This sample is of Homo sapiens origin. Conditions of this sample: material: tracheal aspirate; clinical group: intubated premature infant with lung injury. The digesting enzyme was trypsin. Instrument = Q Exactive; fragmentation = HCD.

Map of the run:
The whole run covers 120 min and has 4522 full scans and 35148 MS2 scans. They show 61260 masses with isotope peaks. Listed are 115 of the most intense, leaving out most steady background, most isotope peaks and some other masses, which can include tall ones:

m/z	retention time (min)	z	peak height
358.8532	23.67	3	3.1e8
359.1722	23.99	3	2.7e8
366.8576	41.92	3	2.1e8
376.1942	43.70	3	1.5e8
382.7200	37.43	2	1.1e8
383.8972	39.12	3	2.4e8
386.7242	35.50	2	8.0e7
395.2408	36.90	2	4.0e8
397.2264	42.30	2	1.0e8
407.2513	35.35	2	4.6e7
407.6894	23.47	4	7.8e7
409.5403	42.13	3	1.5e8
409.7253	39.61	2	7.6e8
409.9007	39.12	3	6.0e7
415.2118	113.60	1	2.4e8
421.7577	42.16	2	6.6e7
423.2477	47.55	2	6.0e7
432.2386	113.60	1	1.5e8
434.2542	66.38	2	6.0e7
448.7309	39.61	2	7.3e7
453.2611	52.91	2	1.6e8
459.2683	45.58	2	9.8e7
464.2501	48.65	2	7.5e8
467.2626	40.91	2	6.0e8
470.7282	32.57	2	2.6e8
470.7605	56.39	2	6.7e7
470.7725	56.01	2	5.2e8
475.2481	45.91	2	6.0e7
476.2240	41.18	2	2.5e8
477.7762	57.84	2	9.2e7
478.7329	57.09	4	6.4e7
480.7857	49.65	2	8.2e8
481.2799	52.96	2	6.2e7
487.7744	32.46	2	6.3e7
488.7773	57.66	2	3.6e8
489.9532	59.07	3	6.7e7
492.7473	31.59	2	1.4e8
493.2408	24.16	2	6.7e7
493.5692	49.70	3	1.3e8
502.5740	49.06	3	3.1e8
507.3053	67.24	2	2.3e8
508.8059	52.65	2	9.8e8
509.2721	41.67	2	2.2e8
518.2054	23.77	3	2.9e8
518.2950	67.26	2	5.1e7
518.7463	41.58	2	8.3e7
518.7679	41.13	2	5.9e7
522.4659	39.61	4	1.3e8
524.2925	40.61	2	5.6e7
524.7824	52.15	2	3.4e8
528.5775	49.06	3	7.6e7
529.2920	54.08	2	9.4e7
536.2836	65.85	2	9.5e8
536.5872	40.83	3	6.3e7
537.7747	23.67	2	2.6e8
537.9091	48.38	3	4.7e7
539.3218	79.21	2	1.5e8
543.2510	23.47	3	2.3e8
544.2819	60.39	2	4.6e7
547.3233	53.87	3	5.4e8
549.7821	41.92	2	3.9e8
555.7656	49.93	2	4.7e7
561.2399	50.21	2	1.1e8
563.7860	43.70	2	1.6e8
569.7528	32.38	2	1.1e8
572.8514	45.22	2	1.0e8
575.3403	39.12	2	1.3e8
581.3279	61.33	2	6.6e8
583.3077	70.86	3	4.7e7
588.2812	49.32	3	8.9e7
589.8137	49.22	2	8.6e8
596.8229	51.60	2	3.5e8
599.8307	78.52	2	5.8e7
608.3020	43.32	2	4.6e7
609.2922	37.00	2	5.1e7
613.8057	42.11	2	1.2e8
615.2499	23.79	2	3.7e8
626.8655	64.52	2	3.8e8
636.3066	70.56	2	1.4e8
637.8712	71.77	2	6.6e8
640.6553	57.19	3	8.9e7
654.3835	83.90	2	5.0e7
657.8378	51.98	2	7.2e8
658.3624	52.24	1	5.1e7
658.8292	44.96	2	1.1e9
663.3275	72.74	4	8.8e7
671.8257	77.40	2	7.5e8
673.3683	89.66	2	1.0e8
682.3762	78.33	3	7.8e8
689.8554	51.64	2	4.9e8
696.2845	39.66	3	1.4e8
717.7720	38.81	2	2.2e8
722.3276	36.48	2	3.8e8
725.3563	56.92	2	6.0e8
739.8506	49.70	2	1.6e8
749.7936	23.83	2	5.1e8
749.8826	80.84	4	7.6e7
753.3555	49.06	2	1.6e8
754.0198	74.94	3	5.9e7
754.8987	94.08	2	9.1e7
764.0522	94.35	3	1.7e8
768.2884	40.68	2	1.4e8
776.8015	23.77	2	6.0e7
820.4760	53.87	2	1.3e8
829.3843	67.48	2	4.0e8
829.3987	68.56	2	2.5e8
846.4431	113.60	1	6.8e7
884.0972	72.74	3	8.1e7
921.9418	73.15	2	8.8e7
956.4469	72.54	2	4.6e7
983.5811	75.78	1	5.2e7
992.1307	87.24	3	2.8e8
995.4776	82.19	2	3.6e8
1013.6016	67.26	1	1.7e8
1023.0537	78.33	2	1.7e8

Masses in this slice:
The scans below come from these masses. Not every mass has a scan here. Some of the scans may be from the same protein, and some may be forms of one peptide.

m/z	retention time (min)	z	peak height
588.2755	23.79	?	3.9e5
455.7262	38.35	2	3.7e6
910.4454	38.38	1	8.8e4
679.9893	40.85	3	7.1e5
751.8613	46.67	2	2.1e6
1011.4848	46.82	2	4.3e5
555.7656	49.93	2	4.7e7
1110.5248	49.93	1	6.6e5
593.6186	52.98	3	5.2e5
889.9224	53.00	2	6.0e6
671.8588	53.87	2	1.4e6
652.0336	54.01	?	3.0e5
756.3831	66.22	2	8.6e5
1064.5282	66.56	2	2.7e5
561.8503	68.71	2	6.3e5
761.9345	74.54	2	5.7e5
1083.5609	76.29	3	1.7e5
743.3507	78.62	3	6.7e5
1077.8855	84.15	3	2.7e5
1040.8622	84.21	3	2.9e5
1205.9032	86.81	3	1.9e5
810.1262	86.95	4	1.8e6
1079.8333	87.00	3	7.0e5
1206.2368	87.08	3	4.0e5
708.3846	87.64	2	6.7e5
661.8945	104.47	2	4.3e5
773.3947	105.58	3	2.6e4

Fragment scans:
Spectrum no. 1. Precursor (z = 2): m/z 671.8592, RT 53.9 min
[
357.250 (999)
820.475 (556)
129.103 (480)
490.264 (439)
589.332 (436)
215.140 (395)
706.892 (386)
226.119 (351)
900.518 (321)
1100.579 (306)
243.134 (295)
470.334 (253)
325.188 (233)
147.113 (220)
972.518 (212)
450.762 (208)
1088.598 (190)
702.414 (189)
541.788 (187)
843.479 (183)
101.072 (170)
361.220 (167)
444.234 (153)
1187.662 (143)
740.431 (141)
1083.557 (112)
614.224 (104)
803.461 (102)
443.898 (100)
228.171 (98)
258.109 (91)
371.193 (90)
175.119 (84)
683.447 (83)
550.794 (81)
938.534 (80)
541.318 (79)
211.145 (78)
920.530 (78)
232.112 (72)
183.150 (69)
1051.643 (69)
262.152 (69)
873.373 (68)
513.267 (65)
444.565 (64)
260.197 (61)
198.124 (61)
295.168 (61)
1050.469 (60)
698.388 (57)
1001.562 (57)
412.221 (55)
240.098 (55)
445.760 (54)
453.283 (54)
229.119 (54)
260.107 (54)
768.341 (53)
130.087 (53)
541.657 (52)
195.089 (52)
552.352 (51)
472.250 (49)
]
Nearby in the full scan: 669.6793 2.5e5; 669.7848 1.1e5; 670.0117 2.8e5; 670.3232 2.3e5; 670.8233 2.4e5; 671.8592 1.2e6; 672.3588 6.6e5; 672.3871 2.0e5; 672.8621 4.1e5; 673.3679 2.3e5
Fragment assignments: {"y3": 357.250, "y1-H2O": 129.103, "a2": 215.140, "y9": 1100.579, "b2": 243.134, "y4": 470.334, "y1": 147.113, "y8": 972.518, "y9-H2O++": 541.788, "y7": 843.479, "immonium Q": 101.072, "y9-NH3": 1083.557, "b3": 371.193, "y6": 683.447, "y9++": 550.794, "b7": 873.373, "y2": 260.197, "y1-NH3": 130.087}
Plausible peptides:
- LEQEC(+57.02)NVLPLK, 99%
Protein: Pulmonary surfactant-associated protein B (SFTPB, P07988)

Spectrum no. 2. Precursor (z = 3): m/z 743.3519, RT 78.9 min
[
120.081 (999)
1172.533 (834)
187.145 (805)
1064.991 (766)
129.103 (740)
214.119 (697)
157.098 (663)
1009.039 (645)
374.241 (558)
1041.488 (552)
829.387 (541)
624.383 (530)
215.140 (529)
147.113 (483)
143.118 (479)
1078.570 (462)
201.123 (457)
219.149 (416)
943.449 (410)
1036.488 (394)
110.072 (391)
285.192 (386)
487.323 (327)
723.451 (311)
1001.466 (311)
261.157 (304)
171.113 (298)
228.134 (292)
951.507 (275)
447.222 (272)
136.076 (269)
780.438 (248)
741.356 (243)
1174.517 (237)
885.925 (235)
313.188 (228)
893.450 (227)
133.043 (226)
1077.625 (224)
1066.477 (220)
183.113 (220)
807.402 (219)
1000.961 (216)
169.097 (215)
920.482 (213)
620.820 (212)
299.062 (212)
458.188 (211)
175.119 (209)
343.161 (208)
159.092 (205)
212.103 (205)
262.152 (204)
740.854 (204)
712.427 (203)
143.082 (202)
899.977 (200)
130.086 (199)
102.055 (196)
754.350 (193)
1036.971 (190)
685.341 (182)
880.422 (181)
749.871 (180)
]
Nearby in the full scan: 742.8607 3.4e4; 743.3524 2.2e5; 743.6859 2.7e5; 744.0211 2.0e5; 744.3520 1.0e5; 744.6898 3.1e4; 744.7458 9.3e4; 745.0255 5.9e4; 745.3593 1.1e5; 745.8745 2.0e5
Fragment assignments: {"y18++": 1064.991, "a2": 129.103, "b2": 157.098, "y3": 374.241, "y13++": 829.387, "y5": 624.383, "y1": 147.113, "y15++": 943.449, "y17++": 1036.488, "immonium H": 110.072, "y4": 487.323, "y6": 723.451, "y16++ iso1": 1001.466, "y2": 261.157, "b3": 228.134, "y12-NH3++ iso1": 741.356, "y14++": 885.925, "immonium C(cam)": 133.043, "y16++": 1000.961, "y10++": 620.820, "b5": 458.188, "b4": 343.161, "y12-NH3++": 740.854, "y1-NH3": 130.086, "immonium E": 102.055, "y11++": 685.341}
Plausible peptides:
- VGADDLC(+57.02)QEC(+57.02)EDIVHILNK, 99%
Protein: Pulmonary surfactant-associated protein B (SFTPB, P07988)

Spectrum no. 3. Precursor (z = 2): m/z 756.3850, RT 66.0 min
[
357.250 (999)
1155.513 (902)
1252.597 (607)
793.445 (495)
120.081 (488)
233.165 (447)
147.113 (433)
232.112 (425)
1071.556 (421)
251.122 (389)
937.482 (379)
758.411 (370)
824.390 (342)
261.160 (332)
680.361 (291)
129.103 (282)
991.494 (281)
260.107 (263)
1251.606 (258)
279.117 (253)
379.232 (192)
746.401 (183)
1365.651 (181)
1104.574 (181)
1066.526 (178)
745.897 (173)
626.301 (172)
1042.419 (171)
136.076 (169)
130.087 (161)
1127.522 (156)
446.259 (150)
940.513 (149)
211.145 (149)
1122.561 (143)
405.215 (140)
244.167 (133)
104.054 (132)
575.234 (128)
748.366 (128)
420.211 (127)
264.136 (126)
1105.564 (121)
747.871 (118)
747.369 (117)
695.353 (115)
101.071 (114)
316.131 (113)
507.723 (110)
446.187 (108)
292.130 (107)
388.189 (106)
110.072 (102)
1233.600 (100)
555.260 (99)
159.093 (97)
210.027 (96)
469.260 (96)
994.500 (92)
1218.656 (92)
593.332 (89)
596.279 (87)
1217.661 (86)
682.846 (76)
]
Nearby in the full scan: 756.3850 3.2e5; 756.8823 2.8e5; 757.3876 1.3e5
Against scan 1, this peptide measures about 169.05 Da heavier. The peaks in common include scan 1's y1 and y3. Moved by the same mass: that scan's b7 to 1042.419 (b8 here).
Fragment assignments: {"y3": 357.250, "b9": 1155.513, "immonium F": 120.081, "a2": 233.165, "y1": 147.113, "b2": 261.160, "y1-H2O": 129.103, "y10": 1251.606, "b11": 1365.651, "y10++": 626.301, "b8": 1042.419, "y1-NH3": 130.087, "a9": 1127.522, "y9": 1122.561, "precursor-NH3++": 747.871, "precursor-H2O++": 747.369, "immonium Q": 101.071, "y10-H2O": 1233.600, "y8": 994.500, "y11++": 682.846}
Plausible peptides:
- FLEQEC(+57.02)NVLPLK with a sodium ion in place of a proton (+21.982 Da); the site is not settled, 90%
Protein: Pulmonary surfactant-associated protein B (SFTPB, P07988)

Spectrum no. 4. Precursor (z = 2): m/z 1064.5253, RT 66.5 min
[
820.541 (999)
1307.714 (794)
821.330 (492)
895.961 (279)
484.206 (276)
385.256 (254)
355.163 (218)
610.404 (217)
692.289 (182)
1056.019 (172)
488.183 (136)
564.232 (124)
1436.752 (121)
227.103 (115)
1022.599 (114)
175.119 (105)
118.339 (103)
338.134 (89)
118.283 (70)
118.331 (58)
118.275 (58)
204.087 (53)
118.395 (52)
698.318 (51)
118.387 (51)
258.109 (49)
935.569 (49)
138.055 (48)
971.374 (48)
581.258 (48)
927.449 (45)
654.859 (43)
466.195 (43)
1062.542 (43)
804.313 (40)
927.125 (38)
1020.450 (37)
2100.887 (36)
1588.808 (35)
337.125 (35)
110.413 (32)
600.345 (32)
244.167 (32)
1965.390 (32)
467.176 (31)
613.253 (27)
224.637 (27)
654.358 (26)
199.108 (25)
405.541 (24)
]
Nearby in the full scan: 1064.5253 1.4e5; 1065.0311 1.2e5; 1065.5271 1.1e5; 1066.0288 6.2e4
Fragment assignments: {"y7": 820.541, "y12": 1307.714, "b7": 821.330, "y16++": 895.961, "internal EPEQ": 484.206, "y3": 385.256, "internal PEQ": 355.163, "y5": 610.404, "b6": 692.289, "precursor-NH3++": 1056.019, "internal PGMSD": 488.183, "b5": 564.232, "y13": 1436.752, "internal PE": 227.103, "y9": 1022.599, "y1": 175.119, "b3": 338.134, "internal EQ": 258.109, "y8": 935.569, "internal PEPEQ": 581.258, "y12++": 654.358, "internal PE-CO": 199.108}
Plausible peptides:
- (-17.03)-QPEPEQEPGMSDPLPKPLR, 99%
Protein: Pulmonary surfactant-associated protein B (SFTPB, P07988)

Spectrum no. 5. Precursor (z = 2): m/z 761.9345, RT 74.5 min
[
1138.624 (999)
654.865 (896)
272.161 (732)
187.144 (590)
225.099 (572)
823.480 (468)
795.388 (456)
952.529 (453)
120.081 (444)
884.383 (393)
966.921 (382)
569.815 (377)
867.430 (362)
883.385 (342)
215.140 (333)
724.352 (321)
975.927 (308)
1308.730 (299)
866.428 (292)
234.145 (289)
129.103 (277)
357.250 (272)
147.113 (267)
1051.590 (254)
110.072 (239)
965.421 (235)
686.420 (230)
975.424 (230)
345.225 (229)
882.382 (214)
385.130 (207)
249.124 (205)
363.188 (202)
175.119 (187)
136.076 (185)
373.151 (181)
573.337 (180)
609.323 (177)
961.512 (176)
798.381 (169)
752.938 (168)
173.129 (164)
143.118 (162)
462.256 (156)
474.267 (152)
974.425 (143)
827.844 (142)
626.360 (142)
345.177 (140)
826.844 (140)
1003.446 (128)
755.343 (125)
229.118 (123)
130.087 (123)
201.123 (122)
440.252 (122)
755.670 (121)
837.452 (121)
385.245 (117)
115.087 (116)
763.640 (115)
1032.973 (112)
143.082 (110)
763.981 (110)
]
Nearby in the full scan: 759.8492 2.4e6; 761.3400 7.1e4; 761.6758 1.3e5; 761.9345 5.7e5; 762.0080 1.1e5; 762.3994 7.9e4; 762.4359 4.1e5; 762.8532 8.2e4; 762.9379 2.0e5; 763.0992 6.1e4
Fragment assignments: {"y10": 1138.624, "y12++": 654.865, "b3": 272.161, "a2": 187.144, "y7": 823.480, "y8": 952.529, "y10++": 569.815, "b2": 215.140, "y12": 1308.730, "a4": 357.250, "y9": 1051.590, "immonium H": 110.072, "y6": 686.420, "y3": 345.225, "y1": 175.119, "y5": 573.337, "internal IS-CO": 173.129, "y4": 474.267, "y11++": 626.360, "internal VE": 229.118, "internal IS": 201.123, "b8": 837.452, "b4": 385.245}
Plausible peptides:
- TLGISVEHLVEGLR, 99%
Protein: Secretoglobin family 3A member 2 (SCGB3A2, Q96PL1)

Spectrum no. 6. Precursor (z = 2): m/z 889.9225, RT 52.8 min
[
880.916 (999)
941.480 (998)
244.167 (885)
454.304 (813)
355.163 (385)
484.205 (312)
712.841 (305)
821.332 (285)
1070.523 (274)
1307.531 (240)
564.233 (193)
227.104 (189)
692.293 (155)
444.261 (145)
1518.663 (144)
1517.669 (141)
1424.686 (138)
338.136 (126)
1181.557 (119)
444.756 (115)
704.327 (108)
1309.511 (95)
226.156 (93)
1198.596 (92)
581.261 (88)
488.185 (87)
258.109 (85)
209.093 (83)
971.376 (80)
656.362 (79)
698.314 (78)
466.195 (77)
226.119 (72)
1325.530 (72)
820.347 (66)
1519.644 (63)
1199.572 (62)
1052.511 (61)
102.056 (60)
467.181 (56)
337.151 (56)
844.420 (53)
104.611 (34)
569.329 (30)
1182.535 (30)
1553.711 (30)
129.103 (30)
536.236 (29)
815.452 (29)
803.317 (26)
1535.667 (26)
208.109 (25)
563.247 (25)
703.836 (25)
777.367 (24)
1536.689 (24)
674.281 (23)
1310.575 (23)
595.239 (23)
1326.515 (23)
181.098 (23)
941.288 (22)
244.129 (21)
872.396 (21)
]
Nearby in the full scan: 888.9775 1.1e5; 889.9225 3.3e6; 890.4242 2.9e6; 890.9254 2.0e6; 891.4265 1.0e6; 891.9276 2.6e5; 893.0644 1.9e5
Fragment assignments: {"precursor-H2O++": 880.916, "y9": 941.480, "y2": 244.167, "y4": 454.304, "b3": 355.163, "internal EPEQ": 484.205, "y13++": 712.841, "b7-NH3": 821.332, "y10": 1070.523, "b12-H2O": 1307.531, "b5-NH3": 564.233, "internal PE": 227.104, "b6-NH3": 692.293, "b14-NH3": 1518.663, "b14-H2O": 1517.669, "y13": 1424.686, "b3-NH3": 338.136, "y11-NH3": 1181.557, "y13-NH3++": 704.327, "y2-H2O": 226.156, "y11": 1198.596, "b5": 581.261, "internal PGMSD": 488.185, "internal EQ": 258.109, "b2-NH3": 209.093, "y6": 656.362, "b2": 226.119, "b12": 1325.530, "b7-H2O": 820.347, "y10-H2O": 1052.511, "immonium E": 102.056, "b3-H2O": 337.151, "y8": 844.420, "y5": 569.329, "y14": 1553.711, "y1-H2O": 129.103, "b14": 1535.667, "b2-H2O": 208.109, "b5-H2O": 563.247, "y13-H2O++": 703.836, "y14++": 777.367, "y14-NH3": 1536.689, "y12-NH3": 1310.575}
Plausible peptides:
- QPEPEQEPGMSDPLPK, 99%
Protein: Pulmonary surfactant-associated protein B (SFTPB, P07988)

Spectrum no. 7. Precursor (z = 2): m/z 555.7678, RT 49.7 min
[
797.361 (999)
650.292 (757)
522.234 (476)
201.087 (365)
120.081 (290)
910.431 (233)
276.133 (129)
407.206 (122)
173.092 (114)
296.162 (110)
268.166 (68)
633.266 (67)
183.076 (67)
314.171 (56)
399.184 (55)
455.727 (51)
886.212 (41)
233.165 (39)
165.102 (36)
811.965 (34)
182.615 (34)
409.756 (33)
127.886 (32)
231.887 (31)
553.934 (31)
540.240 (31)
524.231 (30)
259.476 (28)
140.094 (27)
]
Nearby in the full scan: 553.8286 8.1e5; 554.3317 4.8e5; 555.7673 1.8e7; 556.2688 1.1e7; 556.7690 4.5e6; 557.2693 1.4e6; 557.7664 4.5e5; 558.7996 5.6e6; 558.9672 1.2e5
Fragment assignments: {"y6": 797.361, "y5": 650.292, "y4": 522.234, "b2": 201.087, "immonium F": 120.081, "internal FQ": 276.133, "y3": 407.206, "a2": 173.092, "b3-H2O": 296.162, "y5-NH3": 633.266, "b2-H2O": 183.076, "b3": 314.171, "y6++": 399.184, "y7++": 455.727}
Plausible peptides:
- EAIFQDTMR, 99%
Protein: Pulmonary surfactant-associated protein B (SFTPB, P07988)

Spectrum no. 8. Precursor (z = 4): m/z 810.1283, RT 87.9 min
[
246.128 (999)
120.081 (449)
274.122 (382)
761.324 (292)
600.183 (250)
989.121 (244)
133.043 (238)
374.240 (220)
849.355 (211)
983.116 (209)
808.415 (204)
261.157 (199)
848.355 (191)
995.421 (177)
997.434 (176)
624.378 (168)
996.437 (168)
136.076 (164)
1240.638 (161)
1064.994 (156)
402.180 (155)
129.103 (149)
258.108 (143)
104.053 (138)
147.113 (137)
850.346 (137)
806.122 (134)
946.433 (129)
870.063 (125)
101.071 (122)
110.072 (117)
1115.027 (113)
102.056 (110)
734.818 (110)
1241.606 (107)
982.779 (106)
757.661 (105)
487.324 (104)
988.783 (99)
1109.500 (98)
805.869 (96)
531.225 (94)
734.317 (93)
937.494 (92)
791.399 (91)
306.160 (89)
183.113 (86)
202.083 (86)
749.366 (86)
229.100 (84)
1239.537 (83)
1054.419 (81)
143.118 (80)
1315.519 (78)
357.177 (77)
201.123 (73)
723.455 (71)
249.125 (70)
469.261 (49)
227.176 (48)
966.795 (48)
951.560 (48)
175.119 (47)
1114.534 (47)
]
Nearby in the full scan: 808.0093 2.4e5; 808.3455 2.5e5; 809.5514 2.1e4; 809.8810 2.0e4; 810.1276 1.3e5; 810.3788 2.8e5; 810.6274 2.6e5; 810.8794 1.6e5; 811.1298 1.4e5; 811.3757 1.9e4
Compared with scan 2, the neutral mass is about 1009.45 Da heavier. Shared peaks include that scan's y1, y2, y3, y4, y5, y6 and y18++.
Fragment assignments: {"a2": 246.128, "b2": 274.122, "y25+++ iso1": 989.121, "a1": 133.043, "y3": 374.240, "y2": 261.157, "y5": 624.378, "y10": 1240.638, "y18++": 1064.994, "b3": 402.180, "y1-H2O": 129.103, "internal QE": 258.108, "y1": 147.113, "precursor-NH3++++ iso1": 806.122, "y22+++": 870.063, "immonium Q": 101.071, "immonium H": 110.072, "y19++ iso1": 1115.027, "immonium E": 102.056, "b13++ iso1": 734.818, "y4": 487.324, "y25+++": 988.783, "b9": 1109.500, "precursor-NH3++++": 805.869, "b4": 531.225, "b13++": 734.317, "y12++": 749.366, "internal QEV": 357.177, "y6": 723.455, "internal IL": 227.176, "y8": 951.560, "y19++": 1114.534}
Plausible peptides:
- C(+57.02)LQEVWGHVGADDLC(+57.02)QEC(+57.02)EDIVHILNK, 99%
Protein: Pulmonary surfactant-associated protein B (SFTPB, P07988)

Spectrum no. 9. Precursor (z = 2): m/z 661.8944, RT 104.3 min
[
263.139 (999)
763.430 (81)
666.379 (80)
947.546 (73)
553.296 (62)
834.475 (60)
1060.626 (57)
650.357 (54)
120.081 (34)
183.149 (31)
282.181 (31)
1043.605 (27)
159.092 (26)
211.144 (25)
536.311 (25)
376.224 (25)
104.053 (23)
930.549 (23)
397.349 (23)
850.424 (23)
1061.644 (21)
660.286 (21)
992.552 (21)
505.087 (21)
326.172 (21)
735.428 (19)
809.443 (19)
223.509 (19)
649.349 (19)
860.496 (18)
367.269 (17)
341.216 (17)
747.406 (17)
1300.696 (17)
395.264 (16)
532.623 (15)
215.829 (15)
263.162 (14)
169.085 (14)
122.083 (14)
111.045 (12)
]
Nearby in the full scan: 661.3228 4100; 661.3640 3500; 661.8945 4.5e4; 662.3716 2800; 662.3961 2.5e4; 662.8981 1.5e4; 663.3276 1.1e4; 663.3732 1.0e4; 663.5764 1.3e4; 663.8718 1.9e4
Fragment assignments: {"y2": 263.139, "internal PLDNIL": 666.379, "b9": 947.546, "internal PLDNI": 553.296, "b8": 834.475, "b10": 1060.626, "immonium F": 120.081, "internal PL-CO": 183.149, "b3": 282.181, "b10-NH3": 1043.605, "internal PL": 211.144, "internal PLPLD": 536.311, "y3": 376.224, "internal PLD": 326.172, "a4": 367.269, "internal NIL": 341.216, "b4": 395.264}
Plausible peptides:
- LAPLPLDNILPF, 65%
Protein: Secretoglobin family 3A member 2 (SCGB3A2, Q96PL1), if the peptide is right

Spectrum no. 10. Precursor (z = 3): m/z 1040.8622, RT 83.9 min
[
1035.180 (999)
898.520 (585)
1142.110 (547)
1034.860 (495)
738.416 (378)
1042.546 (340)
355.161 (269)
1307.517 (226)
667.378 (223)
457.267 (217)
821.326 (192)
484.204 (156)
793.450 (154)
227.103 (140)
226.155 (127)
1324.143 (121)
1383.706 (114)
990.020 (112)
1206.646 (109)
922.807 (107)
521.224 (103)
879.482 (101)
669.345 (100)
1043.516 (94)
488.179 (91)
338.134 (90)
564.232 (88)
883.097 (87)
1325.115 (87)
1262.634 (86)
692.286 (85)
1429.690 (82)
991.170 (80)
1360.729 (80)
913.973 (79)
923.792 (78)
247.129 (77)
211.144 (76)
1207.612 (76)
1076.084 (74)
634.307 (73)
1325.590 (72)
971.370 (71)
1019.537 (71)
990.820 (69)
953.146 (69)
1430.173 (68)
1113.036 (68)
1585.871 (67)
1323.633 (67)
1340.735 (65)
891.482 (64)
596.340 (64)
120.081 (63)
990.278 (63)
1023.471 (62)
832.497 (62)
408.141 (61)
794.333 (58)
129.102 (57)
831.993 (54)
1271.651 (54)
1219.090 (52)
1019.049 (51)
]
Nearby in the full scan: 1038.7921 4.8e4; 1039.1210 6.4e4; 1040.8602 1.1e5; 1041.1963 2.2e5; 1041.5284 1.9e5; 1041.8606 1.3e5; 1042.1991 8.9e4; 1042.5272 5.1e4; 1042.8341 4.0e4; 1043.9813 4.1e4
Fragment assignments: {"precursor-NH3+++": 1035.180, "y16++": 898.520, "y21++": 1142.110, "precursor-H2O+++": 1034.860, "b3": 355.161, "b12-H2O": 1307.517, "y4": 457.267, "b7-NH3": 821.326, "internal EPEQ": 484.204, "y14++": 793.450, "internal PE": 227.103, "internal PK": 226.155, "b24-NH3++": 1324.143, "y25++": 1383.706, "y25+++": 922.807, "y8": 879.482, "y6": 669.345, "internal PGMSD": 488.179, "b3-NH3": 338.134, "b5-NH3": 564.232, "b6-NH3": 692.286, "y2": 247.129, "internal PL": 211.144, "b20-NH3++": 1113.036}
Plausible peptides:
- QPEPEQEPGMSDPLPKPLRDPLPDPLLD, 90%
Protein: Pulmonary surfactant-associated protein B (SFTPB, P07988)

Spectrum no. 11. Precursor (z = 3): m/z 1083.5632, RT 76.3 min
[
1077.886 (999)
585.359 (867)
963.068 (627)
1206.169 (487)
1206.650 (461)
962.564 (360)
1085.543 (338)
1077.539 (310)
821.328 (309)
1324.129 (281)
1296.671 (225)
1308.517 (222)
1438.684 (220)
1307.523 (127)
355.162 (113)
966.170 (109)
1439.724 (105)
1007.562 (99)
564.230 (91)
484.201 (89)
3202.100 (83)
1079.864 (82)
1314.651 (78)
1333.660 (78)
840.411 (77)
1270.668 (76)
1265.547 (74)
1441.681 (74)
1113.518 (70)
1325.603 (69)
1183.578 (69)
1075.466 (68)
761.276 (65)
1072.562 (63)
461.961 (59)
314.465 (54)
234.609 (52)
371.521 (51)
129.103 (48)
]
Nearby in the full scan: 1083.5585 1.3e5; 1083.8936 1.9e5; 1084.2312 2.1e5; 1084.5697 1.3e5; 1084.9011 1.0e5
Against scan 10, this peptide measures about 128.10 Da heavier. Shared peaks include that scan's b3. Shifted by that mass, divided by the ion's charge: that scan's y4 to 585.359 (y5 here), y8 to 1007.562 (y9 here), y16++ to 962.564 (y17++ here), y21++ to 1206.169 (y22++ here).
Fragment assignments: {"precursor-NH3+++": 1077.886, "y5": 585.359, "y17++ iso1": 963.068, "y22++": 1206.169, "y17++": 962.564, "precursor-H2O+++": 1077.539, "b7-NH3": 821.328, "b24-NH3++": 1324.129, "b12-NH3": 1308.517, "b12-H2O": 1307.523, "b3": 355.162, "y9": 1007.562, "b5-NH3": 564.230, "internal EPEQ": 484.201, "y23++": 1270.668, "y1-H2O": 129.103}
Plausible peptides:
- QPEPEQEPGMSDPLPKPLRDPLPDPLLDK, 60%
Protein: Pulmonary surfactant-associated protein B (SFTPB, P07988), if the peptide is right

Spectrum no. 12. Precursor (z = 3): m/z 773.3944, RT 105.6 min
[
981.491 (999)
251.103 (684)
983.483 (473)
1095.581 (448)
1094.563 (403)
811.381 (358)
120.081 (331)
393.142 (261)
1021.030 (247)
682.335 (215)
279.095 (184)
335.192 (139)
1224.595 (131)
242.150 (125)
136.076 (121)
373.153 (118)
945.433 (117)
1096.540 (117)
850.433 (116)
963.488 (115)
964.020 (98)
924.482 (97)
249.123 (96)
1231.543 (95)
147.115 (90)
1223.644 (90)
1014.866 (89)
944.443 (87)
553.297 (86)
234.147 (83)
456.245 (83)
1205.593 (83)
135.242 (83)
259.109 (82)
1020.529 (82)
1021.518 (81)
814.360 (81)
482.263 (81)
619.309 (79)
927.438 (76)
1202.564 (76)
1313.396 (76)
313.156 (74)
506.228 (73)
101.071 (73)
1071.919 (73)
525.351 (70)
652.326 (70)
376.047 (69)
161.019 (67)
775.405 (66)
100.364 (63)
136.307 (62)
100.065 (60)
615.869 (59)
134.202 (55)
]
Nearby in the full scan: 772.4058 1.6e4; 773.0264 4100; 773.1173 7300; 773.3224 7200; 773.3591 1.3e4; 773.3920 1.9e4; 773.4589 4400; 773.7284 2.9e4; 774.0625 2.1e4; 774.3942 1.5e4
Fragment assignments: {"y9": 981.491, "a2": 251.103, "y10": 1094.563, "y7": 811.381, "immonium F": 120.081, "b3": 393.142, "y6": 682.335, "b2": 279.095, "y3": 335.192, "b10": 1224.595, "internal LQ": 242.150, "immonium Y": 136.076, "b9": 1096.540, "y9-H2O": 963.488, "y8": 924.482, "internal FT": 249.123, "y1": 147.115, "y5": 553.297, "y2": 234.147, "y11-NH3": 1205.593, "y18++": 1020.529, "y4": 482.263, "b4": 506.228, "immonium Q": 101.071}
Plausible peptides:
- DYNLNDILLQLGIEEAFTSK and a sodium ion in place of a proton (+21.982 Da), position not fixed by the fragments, 90%
Protein: Alpha-1-antichymotrypsin (SERPINA3, P01011)

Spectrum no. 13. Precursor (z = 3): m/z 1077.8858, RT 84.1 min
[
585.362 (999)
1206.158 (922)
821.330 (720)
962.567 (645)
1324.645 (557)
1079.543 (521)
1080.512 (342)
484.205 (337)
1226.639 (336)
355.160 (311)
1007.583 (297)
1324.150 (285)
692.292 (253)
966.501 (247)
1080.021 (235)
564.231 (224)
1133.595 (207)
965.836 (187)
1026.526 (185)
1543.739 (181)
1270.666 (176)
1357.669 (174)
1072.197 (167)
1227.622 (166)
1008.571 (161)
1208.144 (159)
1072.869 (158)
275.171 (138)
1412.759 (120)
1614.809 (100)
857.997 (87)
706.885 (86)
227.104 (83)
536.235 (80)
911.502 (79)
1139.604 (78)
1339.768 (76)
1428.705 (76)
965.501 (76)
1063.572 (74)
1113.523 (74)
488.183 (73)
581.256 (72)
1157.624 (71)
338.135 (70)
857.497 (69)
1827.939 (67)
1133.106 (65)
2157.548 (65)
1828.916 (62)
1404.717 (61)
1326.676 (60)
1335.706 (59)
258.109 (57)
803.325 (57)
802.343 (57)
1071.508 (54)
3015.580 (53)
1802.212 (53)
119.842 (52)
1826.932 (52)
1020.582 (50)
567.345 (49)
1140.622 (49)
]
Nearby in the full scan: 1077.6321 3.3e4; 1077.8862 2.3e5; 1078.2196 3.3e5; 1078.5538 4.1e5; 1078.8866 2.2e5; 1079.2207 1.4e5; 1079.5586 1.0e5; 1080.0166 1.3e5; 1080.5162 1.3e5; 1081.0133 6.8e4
Relative to scan 4, the neutral mass is about 1103.60 Da heavier. Shared peaks include that scan's b3, b5, b6 and b7. Moved by the same mass, divided by the ion's charge: scan 4's y12++ to 1206.158 (y22++ here).
Fragment assignments: {"y5": 585.362, "y22++": 1206.158, "b7": 821.330, "y17++": 962.567, "b24++ iso1": 1324.645, "internal EPEQ": 484.205, "internal PEQ": 355.160, "y9": 1007.583, "b24++": 1324.150, "b6": 692.292, "b5": 564.231, "y26+++ iso1": 965.836, "y23++": 1270.666, "precursor-NH3+++": 1072.197, "y15++ iso1": 857.997, "internal PE": 227.104, "a5": 536.235, "y26+++": 965.501, "internal PGMSD": 488.183, "internal PEPEQ": 581.256, "y21++": 1157.624, "b3": 338.135, "y15++": 857.497, "internal EQ": 258.109, "b7-H2O": 803.325, "y5-H2O": 567.345}
Plausible peptides:
- (-17.03)-QPEPEQEPGMSDPLPKPLRDPLPDPLLDK, 90%
Protein: Pulmonary surfactant-associated protein B (SFTPB, P07988)

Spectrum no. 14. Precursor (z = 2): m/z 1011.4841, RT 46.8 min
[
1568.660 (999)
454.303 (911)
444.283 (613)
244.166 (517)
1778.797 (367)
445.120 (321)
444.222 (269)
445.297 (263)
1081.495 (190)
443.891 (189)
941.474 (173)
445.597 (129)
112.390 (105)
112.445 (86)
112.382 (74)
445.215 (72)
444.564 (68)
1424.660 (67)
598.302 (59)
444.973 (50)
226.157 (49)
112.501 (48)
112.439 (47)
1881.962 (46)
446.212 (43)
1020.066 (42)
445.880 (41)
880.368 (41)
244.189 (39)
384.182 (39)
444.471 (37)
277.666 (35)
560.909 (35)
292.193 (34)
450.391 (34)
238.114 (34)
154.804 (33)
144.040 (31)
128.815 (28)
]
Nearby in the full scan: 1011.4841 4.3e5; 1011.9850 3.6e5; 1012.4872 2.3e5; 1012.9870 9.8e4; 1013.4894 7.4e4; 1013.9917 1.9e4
Compared with scan 6, the neutral mass is about 243.12 Da heavier. Recurring here: that scan's y2, y4, y9 and y13. Shifted by that mass: scan 6's b12 to 1568.660 (b14 here), b14 to 1778.797 (b16 here).
Fragment assignments: {"b14": 1568.660, "y4": 454.303, "y2": 244.166, "b16": 1778.797, "b9": 1081.495, "y9": 941.474, "y13": 1424.660, "b5": 598.302, "y2-H2O": 226.157}
Plausible peptides:
- SRQPEPEQEPGMSDPLPK, 60%
Protein: Pulmonary surfactant-associated protein B (SFTPB, P07988), if the peptide is right

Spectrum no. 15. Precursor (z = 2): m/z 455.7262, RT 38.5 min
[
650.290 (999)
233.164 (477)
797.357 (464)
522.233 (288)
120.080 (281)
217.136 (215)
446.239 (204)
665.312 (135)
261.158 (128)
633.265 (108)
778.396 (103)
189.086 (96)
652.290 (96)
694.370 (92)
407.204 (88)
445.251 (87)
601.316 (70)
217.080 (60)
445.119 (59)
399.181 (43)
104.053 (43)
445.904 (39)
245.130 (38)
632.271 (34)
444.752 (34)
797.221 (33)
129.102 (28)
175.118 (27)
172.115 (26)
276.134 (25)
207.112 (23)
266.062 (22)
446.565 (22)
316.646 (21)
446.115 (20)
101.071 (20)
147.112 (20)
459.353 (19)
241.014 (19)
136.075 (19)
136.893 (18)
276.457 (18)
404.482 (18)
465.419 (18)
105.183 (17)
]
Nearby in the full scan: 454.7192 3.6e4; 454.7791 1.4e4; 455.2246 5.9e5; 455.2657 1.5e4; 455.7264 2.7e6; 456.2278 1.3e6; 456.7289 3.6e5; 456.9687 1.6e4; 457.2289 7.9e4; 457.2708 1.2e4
Compared with scan 7, this peptide measures about 200.08 Da lighter. The peaks in common include that scan's y3, y4, y5, y6 and y6++.
Fragment assignments: {"y5": 650.290, "a2": 233.164, "y6": 797.357, "y4": 522.233, "immonium F": 120.080, "b2": 261.158, "y5-NH3": 633.265, "internal DT-CO": 189.086, "y3": 407.204, "internal DT": 217.080, "y6++": 399.181, "immonium M": 104.053, "y1": 175.118, "internal FQ": 276.134, "y5-H2O++": 316.646, "immonium Q": 101.071}
Plausible peptides:
- IFQDTMR, 99%
Protein: Pulmonary surfactant-associated protein B (SFTPB, P07988)

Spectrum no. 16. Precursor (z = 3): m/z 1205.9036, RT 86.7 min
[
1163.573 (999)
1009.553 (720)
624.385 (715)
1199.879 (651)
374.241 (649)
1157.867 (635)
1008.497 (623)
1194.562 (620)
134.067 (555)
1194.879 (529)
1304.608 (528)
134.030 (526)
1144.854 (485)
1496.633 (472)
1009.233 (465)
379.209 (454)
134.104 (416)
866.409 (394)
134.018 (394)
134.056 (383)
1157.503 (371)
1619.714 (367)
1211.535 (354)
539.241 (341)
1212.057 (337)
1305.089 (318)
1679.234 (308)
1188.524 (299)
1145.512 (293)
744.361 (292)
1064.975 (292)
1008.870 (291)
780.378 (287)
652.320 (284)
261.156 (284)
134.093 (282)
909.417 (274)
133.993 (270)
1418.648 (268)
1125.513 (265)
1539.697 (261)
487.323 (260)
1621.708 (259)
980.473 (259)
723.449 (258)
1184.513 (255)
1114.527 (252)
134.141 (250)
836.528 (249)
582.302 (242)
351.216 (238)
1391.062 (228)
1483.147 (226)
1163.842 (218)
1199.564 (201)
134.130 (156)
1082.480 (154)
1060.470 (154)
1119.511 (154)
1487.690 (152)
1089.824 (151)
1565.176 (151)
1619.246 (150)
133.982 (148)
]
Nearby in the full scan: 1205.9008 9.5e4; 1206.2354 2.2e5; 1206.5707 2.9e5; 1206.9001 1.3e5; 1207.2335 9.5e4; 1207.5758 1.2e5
Relative to scan 8, this peptide measures about 378.20 Da heavier. Shared peaks include scan 8's y2, y3, y4, y5, y6, y18++ and y19++. Moved by the same mass: that scan's b2 to 652.320 (b6 here), b3 to 780.378 (b7 here), b4 to 909.417 (b8 here).
Fragment assignments: {"y5": 624.385, "precursor-H2O+++": 1199.879, "y3": 374.241, "b9": 1008.497, "b10": 1194.562, "y22++": 1304.608, "b26++": 1496.633, "b4": 379.209, "b5": 539.241, "y28-NH3++": 1679.234, "b21++": 1188.524, "b13++": 744.361, "y18++": 1064.975, "b7": 780.378, "b6": 652.320, "y2": 261.156, "b8": 909.417, "y24++": 1418.648, "y28+++": 1125.513, "y4": 487.323, "b28++": 1621.708, "y6": 723.449, "y19++": 1114.527, "y7": 836.528, "b27++": 1565.176, "y27++": 1619.246}
Plausible peptides:
- ALGHC(+57.02)LQEVWGHVGADDLC(+57.02)QEC(+57.02)EDIVHILNK, 99%
Protein: Pulmonary surfactant-associated protein B (SFTPB, P07988)

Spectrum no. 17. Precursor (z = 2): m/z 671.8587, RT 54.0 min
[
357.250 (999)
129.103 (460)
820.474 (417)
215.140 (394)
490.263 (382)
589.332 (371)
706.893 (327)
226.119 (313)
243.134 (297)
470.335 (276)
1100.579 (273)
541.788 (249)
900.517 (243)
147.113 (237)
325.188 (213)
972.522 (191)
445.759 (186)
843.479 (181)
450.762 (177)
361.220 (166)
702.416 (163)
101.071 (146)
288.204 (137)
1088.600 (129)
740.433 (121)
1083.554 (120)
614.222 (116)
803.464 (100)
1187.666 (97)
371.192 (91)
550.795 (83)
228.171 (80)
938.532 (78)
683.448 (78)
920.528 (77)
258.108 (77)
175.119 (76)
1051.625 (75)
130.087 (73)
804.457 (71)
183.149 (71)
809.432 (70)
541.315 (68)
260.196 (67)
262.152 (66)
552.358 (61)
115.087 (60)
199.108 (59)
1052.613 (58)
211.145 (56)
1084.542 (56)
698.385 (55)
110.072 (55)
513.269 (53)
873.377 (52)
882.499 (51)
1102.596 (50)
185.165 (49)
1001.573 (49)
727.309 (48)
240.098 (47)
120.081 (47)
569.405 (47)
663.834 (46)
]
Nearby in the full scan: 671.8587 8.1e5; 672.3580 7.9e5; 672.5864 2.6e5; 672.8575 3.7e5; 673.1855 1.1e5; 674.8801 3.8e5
The same precursor as scan 1 and at about the same time. Shared peaks include that scan's y2, y3, y4, y6, y7, y8, y9 and y9++.
Fragment assignments: {"y3": 357.250, "y1-H2O": 129.103, "a2": 215.140, "b2": 243.134, "y4": 470.335, "y9": 1100.579, "y9-H2O++": 541.788, "y1": 147.113, "y8": 972.522, "y7": 843.479, "immonium Q": 101.071, "y9-NH3": 1083.554, "b3": 371.192, "y9++": 550.795, "y6": 683.448, "y1-NH3": 130.087, "y2": 260.196, "b7": 873.377, "y5": 569.405}
Plausible peptides:
- LEQEC(+57.02)NVLPLK, 99%
Protein: Pulmonary surfactant-associated protein B (SFTPB, P07988)

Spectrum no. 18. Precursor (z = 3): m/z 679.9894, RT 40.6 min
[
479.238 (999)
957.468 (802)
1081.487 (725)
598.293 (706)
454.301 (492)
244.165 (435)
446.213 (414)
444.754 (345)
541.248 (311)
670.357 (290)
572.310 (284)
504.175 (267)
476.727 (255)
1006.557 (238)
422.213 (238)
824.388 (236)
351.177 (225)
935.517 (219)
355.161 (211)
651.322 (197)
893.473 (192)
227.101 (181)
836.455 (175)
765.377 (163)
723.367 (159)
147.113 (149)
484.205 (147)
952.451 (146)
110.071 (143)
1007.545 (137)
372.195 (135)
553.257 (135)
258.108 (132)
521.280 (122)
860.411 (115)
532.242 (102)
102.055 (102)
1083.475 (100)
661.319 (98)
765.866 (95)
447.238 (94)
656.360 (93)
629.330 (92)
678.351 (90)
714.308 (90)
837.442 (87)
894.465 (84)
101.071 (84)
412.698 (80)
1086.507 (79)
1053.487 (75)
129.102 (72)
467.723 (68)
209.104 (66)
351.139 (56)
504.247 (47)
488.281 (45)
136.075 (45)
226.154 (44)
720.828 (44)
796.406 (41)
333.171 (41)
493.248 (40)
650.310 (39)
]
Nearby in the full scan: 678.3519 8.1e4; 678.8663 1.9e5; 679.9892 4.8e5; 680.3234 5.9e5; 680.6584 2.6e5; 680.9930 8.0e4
Relative to scan 6, this peptide measures about 259.12 Da heavier. Recurring here: that scan's y2, y4 and y6.
Fragment assignments: {"y9++": 479.238, "y9": 957.468, "b9": 1081.487, "b5": 598.293, "y4": 454.301, "y2": 244.165, "b9++": 541.248, "internal PGM(+15.99)SD": 504.175, "b8++": 476.727, "b7": 824.388, "internal QPE": 355.161, "y9-CH4SO": 893.473, "internal PE": 227.101, "y1": 147.113, "internal EPEQ": 484.205, "b8": 952.451, "b3": 372.195, "internal EQ": 258.108, "y8": 860.411, "b9-H2O++": 532.242, "immonium E": 102.055, "y9-CH4SO++": 447.238, "y6": 656.360, "immonium Q": 101.071, "b7++": 412.698, "y10": 1086.507, "a9": 1053.487, "y1-H2O": 129.102, "b8-H2O++": 467.723, "y2-H2O": 226.154}
Plausible peptides:
- SRQPEPEQEPGM(+15.99)SDPLPK, 90%
- SRQPEPEQEP(+15.99)GMSDPLPK, 5%
These differ only in where the modification sits.
Protein: Pulmonary surfactant-associated protein B (SFTPB, P07988)

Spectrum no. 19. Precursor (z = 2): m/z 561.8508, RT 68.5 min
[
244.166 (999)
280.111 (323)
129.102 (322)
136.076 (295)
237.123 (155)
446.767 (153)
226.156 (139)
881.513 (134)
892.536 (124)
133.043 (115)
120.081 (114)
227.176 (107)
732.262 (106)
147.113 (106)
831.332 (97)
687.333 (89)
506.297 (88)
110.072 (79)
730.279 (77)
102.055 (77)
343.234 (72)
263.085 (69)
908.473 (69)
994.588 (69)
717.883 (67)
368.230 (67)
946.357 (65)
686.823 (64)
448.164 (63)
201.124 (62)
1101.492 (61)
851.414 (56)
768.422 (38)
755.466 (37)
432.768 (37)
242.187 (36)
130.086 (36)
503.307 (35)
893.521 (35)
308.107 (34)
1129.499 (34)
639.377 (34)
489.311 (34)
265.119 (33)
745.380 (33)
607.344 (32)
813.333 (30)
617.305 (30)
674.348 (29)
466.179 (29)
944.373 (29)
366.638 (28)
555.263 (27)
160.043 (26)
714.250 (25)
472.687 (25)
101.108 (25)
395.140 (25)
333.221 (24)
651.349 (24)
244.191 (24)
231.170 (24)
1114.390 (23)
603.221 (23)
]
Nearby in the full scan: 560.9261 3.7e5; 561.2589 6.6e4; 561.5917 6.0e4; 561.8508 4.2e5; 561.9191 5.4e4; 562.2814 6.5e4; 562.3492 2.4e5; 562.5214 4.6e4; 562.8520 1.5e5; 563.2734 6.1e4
Fragment assignments: {"b8++": 446.767, "y8": 881.513, "b8": 892.536, "immonium H": 110.072, "immonium E": 102.055, "y9": 994.588, "y3": 368.230, "y7": 768.422, "b7": 755.466, "b2": 242.187, "b9++": 503.307, "y6": 639.377, "a1": 101.108, "y2": 231.170}
Plausible peptides:
- KLLEALSHLV, 99%
Protein: Secretoglobin family 3A member 2 (SCGB3A2, Q96PL1)

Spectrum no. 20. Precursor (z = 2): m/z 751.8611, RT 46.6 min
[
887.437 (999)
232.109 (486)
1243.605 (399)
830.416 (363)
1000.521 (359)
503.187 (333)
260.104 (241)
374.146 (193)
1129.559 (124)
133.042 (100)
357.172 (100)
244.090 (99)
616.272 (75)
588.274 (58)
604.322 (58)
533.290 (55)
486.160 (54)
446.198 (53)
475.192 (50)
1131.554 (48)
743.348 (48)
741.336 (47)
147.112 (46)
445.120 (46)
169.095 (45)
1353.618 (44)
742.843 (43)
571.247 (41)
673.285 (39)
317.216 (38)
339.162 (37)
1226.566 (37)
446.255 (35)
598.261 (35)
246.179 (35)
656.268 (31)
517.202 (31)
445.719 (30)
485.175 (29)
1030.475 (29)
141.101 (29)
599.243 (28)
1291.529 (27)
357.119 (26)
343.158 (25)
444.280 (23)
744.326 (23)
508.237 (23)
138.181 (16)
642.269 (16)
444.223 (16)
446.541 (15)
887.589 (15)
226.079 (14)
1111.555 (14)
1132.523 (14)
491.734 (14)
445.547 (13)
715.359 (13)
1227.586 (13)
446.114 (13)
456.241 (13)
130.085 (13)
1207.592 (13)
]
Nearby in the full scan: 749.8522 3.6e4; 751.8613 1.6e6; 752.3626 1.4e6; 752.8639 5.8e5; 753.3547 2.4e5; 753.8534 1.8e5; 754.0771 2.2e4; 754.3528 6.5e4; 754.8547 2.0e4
Fragment assignments: {"y9": 887.437, "a2": 232.109, "y12": 1243.605, "y8": 830.416, "y10": 1000.521, "b4": 503.187, "b2": 260.104, "b3": 374.146, "y11": 1129.559, "a1": 133.042, "internal NEL": 357.172, "internal NE": 244.090, "b5": 616.272, "a5": 588.274, "y6": 604.322, "y5": 533.290, "b4-NH3": 486.160, "a4": 475.192, "precursor-NH3++": 743.348, "y1": 147.112, "precursor-H2O++": 742.843, "b6": 673.285, "y3": 317.216, "internal NEL-H2O": 339.162, "y4": 446.255, "b5-H2O": 598.261, "y2": 246.179, "b6-NH3": 656.268, "b4-H2O": 485.175, "b5-NH3": 599.243, "b3-NH3": 357.119, "internal VNE": 343.158, "y9++": 444.223, "internal NE-H2O": 226.079, "y11-H2O": 1111.555, "y7-H2O": 715.359, "internal VNEL": 456.241, "y1-NH3": 130.085}
Plausible peptides:
- C(+57.02)VNELGPEASEAVK, 99%
Protein: Secretoglobin family 3A member 2 (SCGB3A2, Q96PL1)

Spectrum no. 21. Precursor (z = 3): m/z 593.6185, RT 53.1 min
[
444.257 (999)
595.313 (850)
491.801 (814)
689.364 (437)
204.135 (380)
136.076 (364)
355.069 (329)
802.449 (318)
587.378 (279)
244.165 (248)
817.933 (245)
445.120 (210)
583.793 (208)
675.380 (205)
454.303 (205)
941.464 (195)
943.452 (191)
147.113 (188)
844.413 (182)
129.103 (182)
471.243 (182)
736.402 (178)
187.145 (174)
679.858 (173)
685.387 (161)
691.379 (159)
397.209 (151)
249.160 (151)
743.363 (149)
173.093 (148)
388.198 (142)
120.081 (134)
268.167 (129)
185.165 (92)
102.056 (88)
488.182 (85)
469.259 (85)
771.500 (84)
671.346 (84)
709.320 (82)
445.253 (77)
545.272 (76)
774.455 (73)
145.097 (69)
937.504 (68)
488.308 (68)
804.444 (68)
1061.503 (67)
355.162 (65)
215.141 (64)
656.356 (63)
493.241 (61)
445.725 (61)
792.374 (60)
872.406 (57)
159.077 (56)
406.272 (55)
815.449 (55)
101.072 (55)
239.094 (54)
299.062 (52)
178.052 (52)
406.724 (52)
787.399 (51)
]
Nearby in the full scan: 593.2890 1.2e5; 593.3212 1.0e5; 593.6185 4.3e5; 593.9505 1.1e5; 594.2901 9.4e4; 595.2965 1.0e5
The same neutral mass as scan 6, at another charge and at about the same time. Shared peaks include scan 6's b3, y2, y4, y6, y8 and y9.
Fragment assignments: {"y2": 244.165, "y4": 454.303, "y9": 941.464, "y1": 147.113, "y8": 844.413, "y1-H2O": 129.103, "y9++": 471.243, "immonium E": 102.056, "b6": 709.320, "b3": 355.162, "y6": 656.356, "a1": 101.072, "y7": 787.399}
Plausible peptides:
- QPEPEQEPGMSDPLPK, 90%
Protein: Pulmonary surfactant-associated protein B (SFTPB, P07988)

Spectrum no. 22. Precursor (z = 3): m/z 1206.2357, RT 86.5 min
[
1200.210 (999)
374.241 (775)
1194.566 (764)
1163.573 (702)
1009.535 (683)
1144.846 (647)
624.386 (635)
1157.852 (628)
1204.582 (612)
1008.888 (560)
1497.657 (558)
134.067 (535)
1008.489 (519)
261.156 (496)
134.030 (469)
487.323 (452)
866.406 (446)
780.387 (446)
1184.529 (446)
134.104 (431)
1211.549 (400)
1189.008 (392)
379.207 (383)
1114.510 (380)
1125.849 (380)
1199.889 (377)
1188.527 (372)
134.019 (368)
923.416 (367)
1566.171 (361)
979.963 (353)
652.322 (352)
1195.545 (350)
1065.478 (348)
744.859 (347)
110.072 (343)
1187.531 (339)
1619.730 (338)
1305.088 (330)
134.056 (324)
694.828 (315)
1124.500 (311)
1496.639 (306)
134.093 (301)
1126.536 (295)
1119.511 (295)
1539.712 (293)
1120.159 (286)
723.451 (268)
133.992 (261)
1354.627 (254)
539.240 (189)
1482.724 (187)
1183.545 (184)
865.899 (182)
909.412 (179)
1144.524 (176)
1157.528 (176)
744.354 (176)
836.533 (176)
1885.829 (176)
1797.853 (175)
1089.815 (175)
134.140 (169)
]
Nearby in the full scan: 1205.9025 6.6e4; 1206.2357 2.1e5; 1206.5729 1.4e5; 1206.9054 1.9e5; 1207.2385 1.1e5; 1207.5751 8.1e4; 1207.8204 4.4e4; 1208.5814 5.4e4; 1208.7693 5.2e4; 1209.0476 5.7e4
Compared with scan 16, this peptide measures about 1.00 Da heavier. Recurring here: that scan's b10, b13++, y2, y3, y4, y5, y6 and y7. Shifted by that mass, divided by the ion's charge: that scan's b21++ to 1189.008, y18++ to 1065.478, y22++ to 1305.088, y27++ to 1619.730.
Fragment assignments: {"precursor-H2O+++": 1200.210, "y3": 374.241, "b10": 1194.566, "y29+++": 1144.846, "y5": 624.386, "b9": 1008.489, "y2": 261.156, "y4": 487.323, "b7": 780.387, "b21++": 1189.008, "b4": 379.207, "b17++": 923.416, "b18++": 979.963, "b6": 652.322, "y18++": 1065.478, "immonium H": 110.072, "y27++": 1619.730, "y22++": 1305.088, "b12++": 694.828, "b20++": 1124.500, "y26++": 1539.712, "y6": 723.451, "y23++": 1354.627, "b5": 539.240, "y20++": 1183.545, "b16++": 865.899, "b8": 909.412, "b13++": 744.354, "y7": 836.533}
Plausible peptides:
- ALGHC(+57.02)LQEVWGHVGADDLC(+57.02)Q(+0.98)EC(+57.02)EDIVHILNK, 95%
Protein: Pulmonary surfactant-associated protein B (SFTPB, P07988)

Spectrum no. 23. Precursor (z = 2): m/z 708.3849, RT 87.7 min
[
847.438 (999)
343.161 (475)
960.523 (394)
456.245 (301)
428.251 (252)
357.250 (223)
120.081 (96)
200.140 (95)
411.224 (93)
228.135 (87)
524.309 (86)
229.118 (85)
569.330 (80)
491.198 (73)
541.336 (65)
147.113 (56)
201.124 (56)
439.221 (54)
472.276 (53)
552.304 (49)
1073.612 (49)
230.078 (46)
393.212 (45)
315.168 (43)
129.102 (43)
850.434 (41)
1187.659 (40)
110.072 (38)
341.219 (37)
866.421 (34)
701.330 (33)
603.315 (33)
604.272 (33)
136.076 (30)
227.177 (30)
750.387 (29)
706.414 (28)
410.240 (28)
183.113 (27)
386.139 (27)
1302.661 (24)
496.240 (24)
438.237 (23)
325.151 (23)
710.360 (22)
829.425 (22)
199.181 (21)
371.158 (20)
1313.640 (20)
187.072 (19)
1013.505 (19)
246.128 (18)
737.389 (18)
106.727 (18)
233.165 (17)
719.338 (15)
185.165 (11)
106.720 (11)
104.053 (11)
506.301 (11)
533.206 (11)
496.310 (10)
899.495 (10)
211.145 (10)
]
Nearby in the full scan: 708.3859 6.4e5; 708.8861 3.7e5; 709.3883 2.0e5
Fragment assignments: {"y7": 847.438, "b3": 343.161, "y8": 960.523, "b4": 456.245, "a4": 428.251, "y3": 357.250, "immonium F": 120.081, "internal NI-CO": 200.140, "internal NI": 228.135, "b2": 229.118, "b5": 569.330, "internal PFMD": 491.198, "a5": 541.336, "y1": 147.113, "a2": 201.124, "b4-NH3": 439.221, "y4": 472.276, "b5-NH3": 552.304, "y9": 1073.612, "internal DN": 230.078, "a3": 315.168, "y1-H2O": 129.102, "y10": 1187.659, "internal NIL": 341.219, "internal PFMDPL": 701.330, "y5": 603.315, "internal IL": 227.177, "y6": 750.387, "b4-H2O": 438.237, "b3-H2O": 325.151, "y7-H2O": 829.425, "internal IL-CO": 199.181, "immonium M": 104.053, "internal LP": 211.145}
Plausible peptides:
- LDNILPFMDPLK, 99%
Protein: Secretoglobin family 3A member 2 (SCGB3A2, Q96PL1)

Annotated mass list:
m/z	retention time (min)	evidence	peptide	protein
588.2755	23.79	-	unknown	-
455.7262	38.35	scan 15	IFQDTMR	SFTPB
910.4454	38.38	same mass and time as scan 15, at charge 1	IFQDTMR	SFTPB
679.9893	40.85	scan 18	SRQPEPEQEPGM(+15.99)SDPLPK (site uncertain)	SFTPB
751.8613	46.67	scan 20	C(+57.02)VNELGPEASEAVK	SCGB3A2
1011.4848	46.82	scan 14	SRQPEPEQEPGMSDPLPK (uncertain)	SFTPB, if the peptide is right
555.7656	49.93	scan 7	EAIFQDTMR	SFTPB
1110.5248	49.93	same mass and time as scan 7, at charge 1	EAIFQDTMR	SFTPB
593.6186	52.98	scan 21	QPEPEQEPGMSDPLPK	SFTPB
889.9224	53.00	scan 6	QPEPEQEPGMSDPLPK	SFTPB
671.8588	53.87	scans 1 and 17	LEQEC(+57.02)NVLPLK	SFTPB
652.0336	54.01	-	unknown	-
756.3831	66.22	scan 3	FLEQEC(+57.02)NVLPLK, carrying a sodium ion in place of a proton (+21.982 Da) at an undetermined site	SFTPB
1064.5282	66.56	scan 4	(-17.03)-QPEPEQEPGMSDPLPKPLR	SFTPB
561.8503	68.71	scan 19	KLLEALSHLV	SCGB3A2
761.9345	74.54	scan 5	TLGISVEHLVEGLR	SCGB3A2
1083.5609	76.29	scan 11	QPEPEQEPGMSDPLPKPLRDPLPDPLLDK (uncertain)	SFTPB, if the peptide is right
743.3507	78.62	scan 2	VGADDLC(+57.02)QEC(+57.02)EDIVHILNK	SFTPB
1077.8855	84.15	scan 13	(-17.03)-QPEPEQEPGMSDPLPKPLRDPLPDPLLDK	SFTPB
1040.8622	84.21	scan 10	QPEPEQEPGMSDPLPKPLRDPLPDPLLD	SFTPB
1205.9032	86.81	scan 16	ALGHC(+57.02)LQEVWGHVGADDLC(+57.02)QEC(+57.02)EDIVHILNK	SFTPB
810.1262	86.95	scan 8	C(+57.02)LQEVWGHVGADDLC(+57.02)QEC(+57.02)EDIVHILNK	SFTPB
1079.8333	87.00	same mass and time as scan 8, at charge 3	C(+57.02)LQEVWGHVGADDLC(+57.02)QEC(+57.02)EDIVHILNK	SFTPB
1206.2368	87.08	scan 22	ALGHC(+57.02)LQEVWGHVGADDLC(+57.02)Q(+0.98)EC(+57.02)EDIVHILNK	SFTPB
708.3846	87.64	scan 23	LDNILPFMDPLK	SCGB3A2
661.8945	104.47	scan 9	LAPLPLDNILPF (uncertain)	SCGB3A2, if the peptide is right
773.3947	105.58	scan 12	DYNLNDILLQLGIEEAFTSK + a sodium ion in place of a proton (+21.982 Da) (site open)	SERPINA3

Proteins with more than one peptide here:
- Scans 1, 2, 3, 4, 6, 7, 8, 10, 13, 15, 16, 17, 18, 21 and 22: 12 peptides of Pulmonary surfactant-associated protein B (SFTPB, P07988). These scans cover residues 51-81, 85-93, 95-106 and 145-175 of its 381 residues. Scans 11 and 14 may belong here too.
- Scans 5, 19, 20 and 23: 4 peptides of Secretoglobin family 3A member 2 (SCGB3A2, Q96PL1). These scans cover residues 39-50, 55-68 and 70-93 of its 93 residues. Scan 9 may belong here too.